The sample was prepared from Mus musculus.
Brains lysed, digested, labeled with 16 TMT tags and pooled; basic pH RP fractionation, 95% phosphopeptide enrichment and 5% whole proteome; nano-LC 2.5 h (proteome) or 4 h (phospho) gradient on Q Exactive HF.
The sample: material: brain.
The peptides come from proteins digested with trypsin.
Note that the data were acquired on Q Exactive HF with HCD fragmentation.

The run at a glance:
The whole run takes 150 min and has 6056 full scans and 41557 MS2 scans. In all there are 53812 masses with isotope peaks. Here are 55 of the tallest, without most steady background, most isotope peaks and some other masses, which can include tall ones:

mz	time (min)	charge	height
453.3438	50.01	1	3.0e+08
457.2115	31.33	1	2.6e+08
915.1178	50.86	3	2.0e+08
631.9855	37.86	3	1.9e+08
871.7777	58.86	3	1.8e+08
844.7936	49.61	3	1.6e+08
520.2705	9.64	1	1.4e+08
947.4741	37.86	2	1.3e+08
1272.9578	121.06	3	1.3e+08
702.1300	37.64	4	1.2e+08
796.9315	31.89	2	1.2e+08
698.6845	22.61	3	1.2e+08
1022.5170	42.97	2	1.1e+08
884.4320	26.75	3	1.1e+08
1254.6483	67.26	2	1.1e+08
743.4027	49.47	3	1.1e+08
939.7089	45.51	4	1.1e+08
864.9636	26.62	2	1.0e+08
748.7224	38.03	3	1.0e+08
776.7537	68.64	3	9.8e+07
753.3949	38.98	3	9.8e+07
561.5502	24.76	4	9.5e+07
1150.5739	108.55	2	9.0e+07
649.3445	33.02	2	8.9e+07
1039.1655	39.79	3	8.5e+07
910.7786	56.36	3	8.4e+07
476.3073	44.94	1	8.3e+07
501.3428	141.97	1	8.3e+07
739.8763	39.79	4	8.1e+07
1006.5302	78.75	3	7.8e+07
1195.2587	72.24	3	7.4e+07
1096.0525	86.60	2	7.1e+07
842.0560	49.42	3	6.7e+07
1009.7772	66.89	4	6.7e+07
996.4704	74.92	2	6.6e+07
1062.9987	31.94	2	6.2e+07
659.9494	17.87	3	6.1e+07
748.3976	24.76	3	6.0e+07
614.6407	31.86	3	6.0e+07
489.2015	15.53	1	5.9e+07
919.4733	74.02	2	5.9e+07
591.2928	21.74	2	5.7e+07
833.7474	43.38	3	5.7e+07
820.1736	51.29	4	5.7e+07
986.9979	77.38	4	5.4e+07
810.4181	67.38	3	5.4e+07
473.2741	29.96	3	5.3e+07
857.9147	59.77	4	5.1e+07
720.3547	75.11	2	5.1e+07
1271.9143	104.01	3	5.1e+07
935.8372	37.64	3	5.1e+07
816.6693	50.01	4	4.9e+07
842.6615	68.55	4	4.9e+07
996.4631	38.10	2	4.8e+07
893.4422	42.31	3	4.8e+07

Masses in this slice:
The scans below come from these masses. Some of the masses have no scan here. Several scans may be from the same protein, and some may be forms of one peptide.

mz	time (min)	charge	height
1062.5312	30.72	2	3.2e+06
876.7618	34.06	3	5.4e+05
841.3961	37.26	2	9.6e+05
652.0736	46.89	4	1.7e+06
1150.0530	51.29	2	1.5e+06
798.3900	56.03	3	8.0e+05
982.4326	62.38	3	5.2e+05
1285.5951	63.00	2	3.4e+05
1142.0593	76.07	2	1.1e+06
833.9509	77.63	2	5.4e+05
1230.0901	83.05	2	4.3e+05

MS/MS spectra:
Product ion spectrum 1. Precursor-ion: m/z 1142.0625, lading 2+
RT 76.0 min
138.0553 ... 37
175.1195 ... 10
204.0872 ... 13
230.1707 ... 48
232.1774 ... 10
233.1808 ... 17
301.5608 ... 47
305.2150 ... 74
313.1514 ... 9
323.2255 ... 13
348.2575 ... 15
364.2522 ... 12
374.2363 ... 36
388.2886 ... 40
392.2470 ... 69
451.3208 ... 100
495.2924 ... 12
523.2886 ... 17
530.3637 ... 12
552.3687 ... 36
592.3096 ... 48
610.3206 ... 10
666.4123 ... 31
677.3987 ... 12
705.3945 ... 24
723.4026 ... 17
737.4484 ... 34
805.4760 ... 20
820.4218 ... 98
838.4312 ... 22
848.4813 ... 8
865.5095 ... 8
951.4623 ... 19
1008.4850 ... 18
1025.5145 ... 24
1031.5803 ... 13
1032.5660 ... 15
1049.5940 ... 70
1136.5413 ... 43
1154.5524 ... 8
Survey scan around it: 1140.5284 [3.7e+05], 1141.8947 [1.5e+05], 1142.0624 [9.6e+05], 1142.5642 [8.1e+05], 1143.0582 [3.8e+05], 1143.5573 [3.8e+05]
Interpretation: [+304.2071]-SMS[+79.9663]LDMGQPSQANTK[+304.2071], 0.85 or other, 0.15
From: Neurofibromin (Nf1, Q04690)
Fragment ions: 451.3208 [y(1)], 820.4218 [b(5)-H3PO4], 305.2150 [tag ion], 1049.5940 [y(7)], 392.2470 [b(1)], 592.3096 [b(3)-H3PO4], 1136.5413 [b(8)-H3PO4], 552.3687 [y(2)], 737.4484 [y(4)], 666.4123 [y(3)], 705.3945 [b(4)-H3PO4], 951.4623 [b(6)-H3PO4], 1008.4850 [b(7)-H3PO4], 523.2886 [b(2)], 1032.5660 [y(7)-NH3], 1031.5803 [y(7)-H2O], 495.2924 [a(2)], 364.2522 [a(1)], 313.1514 [internal QPS], 848.4813 [y(5)-NH3], 865.5095 [y(5)]

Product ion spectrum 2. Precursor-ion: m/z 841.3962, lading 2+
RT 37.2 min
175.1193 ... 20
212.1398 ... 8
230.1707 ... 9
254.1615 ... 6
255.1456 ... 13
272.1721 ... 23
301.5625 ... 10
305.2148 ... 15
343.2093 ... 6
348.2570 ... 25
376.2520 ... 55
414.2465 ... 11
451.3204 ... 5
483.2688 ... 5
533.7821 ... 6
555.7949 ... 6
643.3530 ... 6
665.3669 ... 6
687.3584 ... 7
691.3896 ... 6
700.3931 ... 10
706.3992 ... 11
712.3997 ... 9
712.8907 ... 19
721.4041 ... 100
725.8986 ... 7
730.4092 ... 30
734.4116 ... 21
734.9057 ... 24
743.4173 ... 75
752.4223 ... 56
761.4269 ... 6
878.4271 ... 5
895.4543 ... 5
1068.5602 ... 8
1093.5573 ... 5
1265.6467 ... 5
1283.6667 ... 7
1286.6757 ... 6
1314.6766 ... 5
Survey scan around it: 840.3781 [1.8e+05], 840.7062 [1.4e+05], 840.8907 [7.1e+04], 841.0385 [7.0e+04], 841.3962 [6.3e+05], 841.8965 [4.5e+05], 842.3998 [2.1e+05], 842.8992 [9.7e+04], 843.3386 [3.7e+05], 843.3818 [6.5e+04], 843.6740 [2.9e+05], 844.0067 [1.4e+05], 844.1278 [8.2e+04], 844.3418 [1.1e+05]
Interpretation: [+304.2071]-APTS[+79.9663]RFGS[+79.9663]AAPR, 0.55 or [+304.2071]-APT[+79.9663]SRFGS[+79.9663]AAPR, 0.45
From: Metabotropic glutamate receptor 2 (Grm2, Q14BI2)
Fragment ions for the first candidate: 376.2520 [b(1)], 348.2570 [a(1)], 272.1721 [y(2)], 175.1193 [y(1)], 305.2148 [tag ion], 255.1456 [y(2)-NH3], 414.2465 [y(4)], 687.3584 [y(7)-H3PO4], 254.1615 [y(2)-H2O], 343.2093 [y(3)], 483.2688 [y(5)-H3PO4]

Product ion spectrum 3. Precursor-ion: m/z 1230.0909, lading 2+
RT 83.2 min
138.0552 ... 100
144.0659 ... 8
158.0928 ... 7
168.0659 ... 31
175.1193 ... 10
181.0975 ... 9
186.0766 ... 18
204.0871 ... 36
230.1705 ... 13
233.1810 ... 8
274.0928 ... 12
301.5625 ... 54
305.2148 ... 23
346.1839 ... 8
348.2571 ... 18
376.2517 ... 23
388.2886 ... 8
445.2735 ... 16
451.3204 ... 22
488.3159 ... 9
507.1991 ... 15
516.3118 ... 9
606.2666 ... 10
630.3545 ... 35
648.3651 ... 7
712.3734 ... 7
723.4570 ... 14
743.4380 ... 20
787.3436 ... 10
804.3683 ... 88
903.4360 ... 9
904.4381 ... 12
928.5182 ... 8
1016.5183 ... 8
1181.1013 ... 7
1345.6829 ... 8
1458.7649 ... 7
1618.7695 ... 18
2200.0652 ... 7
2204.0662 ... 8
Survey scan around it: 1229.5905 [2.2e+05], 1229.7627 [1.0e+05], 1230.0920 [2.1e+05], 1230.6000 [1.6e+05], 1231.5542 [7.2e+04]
Interpretation: [+304.2071]-AS[+79.9663]ANLGQGSGSQLVPTVC[+58.0055]NGR selected as M+1, 0.90
From: Metabotropic glutamate receptor 2 (Grm2, Q14BI2)
Fragment ions: 804.3683 [y(7)], 630.3545 [b(4)-H3PO4], 376.2517 [b(1)], 305.2148 [tag ion], 743.4380 [b(5)-H3PO4], 348.2571 [a(1)], 445.2735 [b(2)-H3PO4], 507.1991 [y(4)], 904.4381 [y(8) isotope], 787.3436 [y(7)-NH3], 606.2666 [y(5)], 175.1193 [y(1)], 903.4360 [y(8)], 516.3118 [b(3)-H3PO4], 346.1839 [y(3)], 928.5182 [b(7)-H3PO4], 1016.5183 [y(9)], 158.0928 [y(1)-NH3]

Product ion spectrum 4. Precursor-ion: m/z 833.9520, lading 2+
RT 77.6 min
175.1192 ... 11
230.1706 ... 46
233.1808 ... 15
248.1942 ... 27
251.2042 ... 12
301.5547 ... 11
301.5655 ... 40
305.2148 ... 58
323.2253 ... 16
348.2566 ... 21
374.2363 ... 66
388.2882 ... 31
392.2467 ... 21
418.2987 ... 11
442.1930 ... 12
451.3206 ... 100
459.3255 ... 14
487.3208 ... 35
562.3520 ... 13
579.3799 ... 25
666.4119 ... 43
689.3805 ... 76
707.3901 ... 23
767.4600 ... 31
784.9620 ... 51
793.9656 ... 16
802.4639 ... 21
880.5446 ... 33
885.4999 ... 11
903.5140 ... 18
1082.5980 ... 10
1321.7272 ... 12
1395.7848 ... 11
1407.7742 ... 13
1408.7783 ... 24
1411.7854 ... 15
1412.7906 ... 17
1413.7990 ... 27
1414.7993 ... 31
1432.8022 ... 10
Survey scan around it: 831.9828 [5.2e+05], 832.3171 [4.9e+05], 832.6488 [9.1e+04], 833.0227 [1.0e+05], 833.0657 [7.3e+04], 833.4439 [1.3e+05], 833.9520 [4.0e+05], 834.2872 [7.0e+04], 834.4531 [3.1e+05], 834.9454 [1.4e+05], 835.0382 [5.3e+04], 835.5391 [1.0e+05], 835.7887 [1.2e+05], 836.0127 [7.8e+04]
Interpretation: [+304.2071]-S[+79.9663]LSDLTSQK[+304.2071], 0.90 or [+304.2071]-SLS[+79.9663]DLTSQK[+304.2071], 0.05
From: Friend virus susceptibility protein 1 (Fv1, P70213)
Fragment ions for the first candidate: 451.3206 [y(1)], 689.3805 [b(4)-H3PO4], 305.2148 [tag ion], 784.9620 [prec-H3PO4^2], 666.4119 [y(3)], 487.3208 [b(2)-H3PO4], 880.5446 [y(5)], 767.4600 [y(4)], 579.3799 [y(2)], 802.4639 [b(5)-H3PO4], 903.5140 [b(6)-H3PO4], 562.3520 [y(2)-NH3], 1082.5980 [y(7)]

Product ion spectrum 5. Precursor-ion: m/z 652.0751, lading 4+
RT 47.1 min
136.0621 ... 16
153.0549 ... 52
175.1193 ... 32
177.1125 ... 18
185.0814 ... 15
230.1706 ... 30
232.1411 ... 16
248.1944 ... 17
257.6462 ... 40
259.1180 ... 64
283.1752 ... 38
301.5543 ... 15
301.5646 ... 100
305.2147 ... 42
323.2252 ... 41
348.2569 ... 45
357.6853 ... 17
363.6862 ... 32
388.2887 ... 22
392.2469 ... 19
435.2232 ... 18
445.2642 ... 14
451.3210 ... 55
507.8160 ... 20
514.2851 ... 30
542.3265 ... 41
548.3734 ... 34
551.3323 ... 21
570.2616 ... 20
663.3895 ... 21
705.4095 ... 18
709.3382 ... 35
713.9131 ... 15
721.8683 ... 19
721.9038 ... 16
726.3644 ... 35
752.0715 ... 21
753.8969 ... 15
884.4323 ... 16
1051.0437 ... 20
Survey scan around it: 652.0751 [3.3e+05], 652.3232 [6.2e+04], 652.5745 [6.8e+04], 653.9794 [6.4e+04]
Interpretation: [+304.2071]-YK[+304.2071]NS[+79.9663]LETVGTPDS[+79.9663]GRGR, 0.75 or [+304.2071]-YK[+304.2071]NSLET[+79.9663]VGTPDS[+79.9663]GRGR, 0.20
From: Isoform 4 of Synaptotagmin-7 (Syt7, Q9R0N7-4) (or a close relative)
Fragment ions for the first candidate: 305.2147 [tag ion], 542.3265 [b(4)-H3PO4^2], 257.6462 [y(5)-H3PO4^2], 726.3644 [y(7)-H3PO4], 175.1193 [y(1)], 363.6862 [y(7)-H3PO4^2], 514.2851 [y(5)-H3PO4], 663.3895 [b(6)-H3PO4^2], 507.8160 [b(3)^2], 884.4323 [y(9)-H3PO4], 232.1411 [y(2)], 753.8969 [b(7)-H2O^2], 713.9131 [b(7)-H3PO4^2], 445.2642 [y(4)]

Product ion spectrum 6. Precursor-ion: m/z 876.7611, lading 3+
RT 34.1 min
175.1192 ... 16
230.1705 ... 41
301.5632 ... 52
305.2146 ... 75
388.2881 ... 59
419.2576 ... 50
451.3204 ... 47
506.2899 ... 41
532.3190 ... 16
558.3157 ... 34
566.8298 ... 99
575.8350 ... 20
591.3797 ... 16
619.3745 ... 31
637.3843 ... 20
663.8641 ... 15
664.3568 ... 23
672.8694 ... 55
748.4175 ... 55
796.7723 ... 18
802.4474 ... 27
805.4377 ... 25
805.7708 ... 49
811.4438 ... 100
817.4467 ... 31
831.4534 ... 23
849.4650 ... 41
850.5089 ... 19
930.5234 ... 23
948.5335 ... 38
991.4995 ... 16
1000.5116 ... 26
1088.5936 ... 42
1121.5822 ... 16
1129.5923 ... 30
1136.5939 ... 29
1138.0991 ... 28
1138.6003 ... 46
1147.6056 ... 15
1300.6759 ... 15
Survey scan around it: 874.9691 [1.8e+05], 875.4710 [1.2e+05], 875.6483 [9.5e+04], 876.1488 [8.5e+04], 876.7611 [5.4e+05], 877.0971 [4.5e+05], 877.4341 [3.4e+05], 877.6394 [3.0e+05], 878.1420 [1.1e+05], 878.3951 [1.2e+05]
Interpretation: [+304.2071]-NSLETVGT[+79.9663]PDS[+79.9663]GRGRGEK[+304.2071], 0.99
From: Isoform 4 of Synaptotagmin-7 (Syt7, Q9R0N7-4) (or a close relative)
Fragment ions: 566.8298 [y(8)-H3PO4^2], 305.2146 [tag ion], 748.4175 [b(4)], 672.8694 [y(10)-H3PO4^2], 419.2576 [b(1)], 451.3204 [y(1)], 1088.5936 [b(8)-H3PO4], 506.2899 [b(2)], 849.4650 [b(5)], 948.5335 [b(6)], 619.3745 [b(3)], 930.5234 [b(6)-H2O], 831.4534 [b(5)-H2O], 637.3843 [y(3)], 850.5089 [y(5)], 532.3190 [y(7)^2], 591.3797 [a(3)], 1300.6759 [b(10)-H3PO4]

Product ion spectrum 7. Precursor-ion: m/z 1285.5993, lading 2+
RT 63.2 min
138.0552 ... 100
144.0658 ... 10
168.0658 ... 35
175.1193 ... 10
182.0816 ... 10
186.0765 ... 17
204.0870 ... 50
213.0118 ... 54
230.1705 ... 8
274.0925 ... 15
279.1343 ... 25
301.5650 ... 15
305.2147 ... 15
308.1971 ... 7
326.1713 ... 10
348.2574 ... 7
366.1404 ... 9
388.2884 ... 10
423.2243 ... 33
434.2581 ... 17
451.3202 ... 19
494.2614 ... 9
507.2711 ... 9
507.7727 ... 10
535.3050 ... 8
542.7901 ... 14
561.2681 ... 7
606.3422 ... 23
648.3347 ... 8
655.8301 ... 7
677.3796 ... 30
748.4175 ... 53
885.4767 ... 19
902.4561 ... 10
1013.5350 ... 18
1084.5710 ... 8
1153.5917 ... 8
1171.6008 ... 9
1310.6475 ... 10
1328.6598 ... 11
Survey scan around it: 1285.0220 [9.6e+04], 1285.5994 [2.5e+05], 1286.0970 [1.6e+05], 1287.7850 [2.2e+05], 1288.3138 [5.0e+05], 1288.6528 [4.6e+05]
Interpretation: [+304.2071]-EATAAGPIIC[+58.0055]RMLS[+79.9663]YPPT[+79.9663]R selected as M+1, 0.35 or [+304.2071]-EATAAGPIIC[+58.0055]RMLSY[+79.9663]PPT[+79.9663]R selected as M+1, 0.25 or [+304.2071]-EATAAGPIIC[+58.0055]RMLS[+79.9663]Y[+79.9663]PPTR selected as M+1, 0.20 or other, 0.20
From: Proton myo-inositol cotransporter (Slc2a13, Q3UHK1), if the peptide is right
Fragment ions for the first candidate: 748.4175 [b(5)], 677.3796 [b(4)], 606.3422 [b(3)], 434.2581 [b(1)], 305.2147 [tag ion], 175.1193 [y(1)]

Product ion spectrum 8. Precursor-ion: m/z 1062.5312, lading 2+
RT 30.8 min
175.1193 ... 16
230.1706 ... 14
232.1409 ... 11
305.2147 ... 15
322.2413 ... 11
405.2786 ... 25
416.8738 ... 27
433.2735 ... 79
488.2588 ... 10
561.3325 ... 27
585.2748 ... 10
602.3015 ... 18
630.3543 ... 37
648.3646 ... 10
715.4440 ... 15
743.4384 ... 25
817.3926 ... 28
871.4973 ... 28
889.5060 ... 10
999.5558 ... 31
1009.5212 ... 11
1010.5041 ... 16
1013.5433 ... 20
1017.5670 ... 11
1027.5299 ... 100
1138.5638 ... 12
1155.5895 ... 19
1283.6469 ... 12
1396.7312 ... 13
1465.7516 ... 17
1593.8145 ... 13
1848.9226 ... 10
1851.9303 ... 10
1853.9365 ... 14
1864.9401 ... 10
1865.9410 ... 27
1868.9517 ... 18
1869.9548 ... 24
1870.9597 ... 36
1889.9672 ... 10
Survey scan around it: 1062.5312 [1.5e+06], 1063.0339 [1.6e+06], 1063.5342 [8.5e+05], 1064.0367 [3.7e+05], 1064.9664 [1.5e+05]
Interpretation: [+304.2071]-QQS[+79.9663]LQQPLSQNQQGR, 0.99
From: Isoform 4 of Synaptotagmin-7 (Syt7, Q9R0N7-4) (or a close relative)
Fragment ions: 1027.5299 [y(9)], 433.2735 [b(1)], 630.3543 [b(3)-H3PO4], 999.5558 [b(6)-H3PO4], 817.3926 [y(7)], 871.4973 [b(5)-H3PO4], 561.3325 [b(2)], 405.2786 [a(1)], 743.4384 [b(4)-H3PO4], 1013.5433 [prec-H3PO4^2], 1155.5895 [y(10)], 602.3015 [y(5)], 1465.7516 [y(13)-H3PO4], 175.1193 [y(1)], 1010.5041 [y(9)-NH3], 305.2147 [tag ion], 1593.8145 [y(14)-H3PO4], 1396.7312 [y(12)], 1138.5638 [y(10)-NH3], 1283.6469 [y(11)], 1009.5212 [y(9)-H2O], 232.1409 [y(2)], 585.2748 [y(5)-NH3], 488.2588 [y(4)]

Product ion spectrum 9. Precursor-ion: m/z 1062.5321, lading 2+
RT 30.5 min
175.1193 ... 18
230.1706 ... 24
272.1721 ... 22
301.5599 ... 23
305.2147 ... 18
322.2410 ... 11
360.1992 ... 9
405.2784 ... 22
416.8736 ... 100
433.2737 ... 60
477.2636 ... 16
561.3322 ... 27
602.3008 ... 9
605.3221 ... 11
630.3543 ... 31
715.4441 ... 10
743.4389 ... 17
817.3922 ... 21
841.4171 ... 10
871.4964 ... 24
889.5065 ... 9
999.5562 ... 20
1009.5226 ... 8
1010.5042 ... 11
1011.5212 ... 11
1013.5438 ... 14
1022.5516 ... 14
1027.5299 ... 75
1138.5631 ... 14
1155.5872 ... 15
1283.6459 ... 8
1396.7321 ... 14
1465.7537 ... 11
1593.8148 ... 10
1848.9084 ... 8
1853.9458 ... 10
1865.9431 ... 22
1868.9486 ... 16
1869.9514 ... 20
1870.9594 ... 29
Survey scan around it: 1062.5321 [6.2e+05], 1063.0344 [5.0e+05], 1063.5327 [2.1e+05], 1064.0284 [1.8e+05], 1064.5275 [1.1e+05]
Same precursor as scan 8 and at about the same time. Shared peaks include that scan's b(2), y(1), y(5), y(7), y(9), y(10), y(11) and y(12).
Interpretation: [+304.2071]-QQS[+79.9663]LQQPLSQNQQGR, 0.99
From: Isoform 4 of Synaptotagmin-7 (Syt7, Q9R0N7-4) (or a close relative)
Fragment ions: 1027.5299 [y(9)], 433.2737 [b(1)], 630.3543 [b(3)-H3PO4], 561.3322 [b(2)], 871.4964 [b(5)-H3PO4], 405.2784 [a(1)], 817.3922 [y(7)], 999.5562 [b(6)-H3PO4], 305.2147 [tag ion], 175.1193 [y(1)], 743.4389 [b(4)-H3PO4], 1155.5872 [y(10)], 1013.5438 [prec-H3PO4^2], 1396.7321 [y(12)], 1138.5631 [y(10)-NH3], 1465.7537 [y(13)-H3PO4], 1010.5042 [y(9)-NH3], 1593.8148 [y(14)-H3PO4], 841.4171 [b(4)], 602.3008 [y(5)], 360.1992 [y(3)], 1009.5226 [y(9)-H2O], 1283.6459 [y(11)]

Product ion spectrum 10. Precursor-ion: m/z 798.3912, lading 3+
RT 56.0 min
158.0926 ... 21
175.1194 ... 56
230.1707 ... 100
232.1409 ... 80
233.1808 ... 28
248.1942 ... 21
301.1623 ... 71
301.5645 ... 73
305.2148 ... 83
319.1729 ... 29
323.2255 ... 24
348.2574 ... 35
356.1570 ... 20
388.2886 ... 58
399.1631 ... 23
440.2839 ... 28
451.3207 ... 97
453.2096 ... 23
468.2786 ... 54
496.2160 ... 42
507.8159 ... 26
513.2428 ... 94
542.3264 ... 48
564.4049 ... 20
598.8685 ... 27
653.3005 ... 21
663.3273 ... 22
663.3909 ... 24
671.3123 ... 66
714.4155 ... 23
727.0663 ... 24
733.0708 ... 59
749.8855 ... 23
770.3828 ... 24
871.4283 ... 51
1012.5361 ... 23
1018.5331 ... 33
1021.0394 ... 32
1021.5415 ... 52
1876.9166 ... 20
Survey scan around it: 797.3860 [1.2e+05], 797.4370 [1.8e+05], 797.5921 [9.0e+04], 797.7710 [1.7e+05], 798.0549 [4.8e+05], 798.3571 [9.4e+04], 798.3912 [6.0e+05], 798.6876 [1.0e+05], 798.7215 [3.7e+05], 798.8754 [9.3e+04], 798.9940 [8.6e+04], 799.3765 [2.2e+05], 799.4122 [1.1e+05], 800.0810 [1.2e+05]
Interpretation: [+304.2071]-YK[+304.2071]NS[+79.9663]LETVGTPDS[+79.9663]GR selected as M+1, 0.75 or other, 0.25
From: Isoform 4 of Synaptotagmin-7 (Syt7, Q9R0N7-4) (or a close relative), if the peptide is right
Fragment ions: 513.2428 [y(5)-H3PO4], 305.2148 [tag ion], 232.1409 [y(2)], 301.1623 [y(3)-H3PO4], 671.3123 [y(7)-H3PO4], 175.1194 [y(1)], 468.2786 [b(1)], 871.4283 [y(9)-H3PO4], 542.3264 [b(4)-H3PO4^2], 440.2839 [a(1)], 598.8685 [b(5)-H3PO4^2], 507.8159 [b(3)^2], 663.3909 [b(6)-H3PO4^2], 770.3828 [y(8)-H3PO4], 158.0926 [y(1)-NH3]

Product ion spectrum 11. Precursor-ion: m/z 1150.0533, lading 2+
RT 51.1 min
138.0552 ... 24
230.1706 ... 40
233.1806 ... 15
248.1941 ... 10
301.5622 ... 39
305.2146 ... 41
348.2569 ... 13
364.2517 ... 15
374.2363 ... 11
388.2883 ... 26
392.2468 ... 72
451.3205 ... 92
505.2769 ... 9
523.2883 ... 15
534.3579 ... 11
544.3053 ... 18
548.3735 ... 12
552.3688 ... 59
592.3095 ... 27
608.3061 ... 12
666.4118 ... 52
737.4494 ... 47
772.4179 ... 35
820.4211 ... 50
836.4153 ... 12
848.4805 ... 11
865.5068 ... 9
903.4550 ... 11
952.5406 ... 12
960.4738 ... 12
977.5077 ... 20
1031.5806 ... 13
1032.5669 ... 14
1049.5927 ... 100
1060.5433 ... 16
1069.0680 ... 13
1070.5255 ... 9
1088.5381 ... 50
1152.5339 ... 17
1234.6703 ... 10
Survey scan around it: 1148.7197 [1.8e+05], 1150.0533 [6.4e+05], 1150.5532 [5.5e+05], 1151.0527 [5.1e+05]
Against scan 1, this peptide measures about 15.98 Da heavier. Shared peaks include scan 1's b(1), b(2), y(1), y(2), y(3), y(4), y(5) and y(7).
Interpretation: [+304.2071]-SMS[+79.9663]LDM[+15.9949]GQPSQANTK[+304.2071], 0.99
From: Neurofibromin (Nf1, Q04690)
Fragment ions: 1049.5927 [y(7)], 451.3205 [y(1)], 392.2468 [b(1)], 552.3688 [y(2)], 666.4118 [y(3)], 820.4211 [b(5)-H3PO4], 737.4494 [y(4)], 305.2146 [tag ion], 592.3095 [b(3)-H3PO4], 1152.5339 [b(8)-H3PO4], 523.2883 [b(2)], 364.2517 [a(1)], 1032.5669 [y(7)-NH3], 1031.5806 [y(7)-H2O], 952.5406 [y(6)], 848.4805 [y(5)-NH3], 534.3579 [y(2)-H2O], 1234.6703 [y(9)], 865.5068 [y(5)], 505.2769 [b(2)-H2O]

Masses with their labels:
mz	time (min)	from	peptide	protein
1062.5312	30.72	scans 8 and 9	[+304.2071]-QQS[+79.9663]LQQPLSQNQQGR	Syt7 (or a close relative)
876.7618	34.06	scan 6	[+304.2071]-NSLETVGT[+79.9663]PDS[+79.9663]GRGRGEK[+304.2071]	Syt7 (or a close relative)
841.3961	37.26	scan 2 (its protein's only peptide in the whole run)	[+304.2071]-APTS[+79.9663]RFGS[+79.9663]AAPR (site uncertain)	Grm2 (rests on one peptide)
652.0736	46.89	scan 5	[+304.2071]-YK[+304.2071]NS[+79.9663]LETVGTPDS[+79.9663]GRGR (site uncertain)	Syt7 (or a close relative)
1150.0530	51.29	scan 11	[+304.2071]-SMS[+79.9663]LDM[+15.9949]GQPSQANTK[+304.2071]	Nf1
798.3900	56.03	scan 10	[+304.2071]-YK[+304.2071]NS[+79.9663]LETVGTPDS[+79.9663]GR selected as M+1 (uncertain)	Syt7 (or a close relative), if the peptide is right
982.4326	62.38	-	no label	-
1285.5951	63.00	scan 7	[+304.2071]-EATAAGPIIC[+58.0055]RMLS[+79.9663]YPPT[+79.9663]R selected as M+1 (only a guess)	Slc2a13, if the peptide is right
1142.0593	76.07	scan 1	[+304.2071]-SMS[+79.9663]LDMGQPSQANTK[+304.2071]	Nf1
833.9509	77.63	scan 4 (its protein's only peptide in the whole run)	[+304.2071]-S[+79.9663]LSDLTSQK[+304.2071] (site uncertain)	Fv1 (rests on one peptide)
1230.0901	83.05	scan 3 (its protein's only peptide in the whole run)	[+304.2071]-AS[+79.9663]ANLGQGSGSQLVPTVC[+58.0055]NGR selected as M+1	Grm2 (rests on one peptide)

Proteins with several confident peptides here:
- Scans 2 and 3: 2 peptides of Metabotropic glutamate receptor 2 (Grm2, Q14BI2). These scans cover residues 830-862 of its 872 residues.
- Scans 5, 6, 8 and 9: 3 peptides of Isoform 4 of Synaptotagmin-7 (Syt7, Q9R0N7-4). These scans cover residues 49-68 and 105-119 of its 567 residues. Each could also come from a close relative. Scan 10 may belong here too.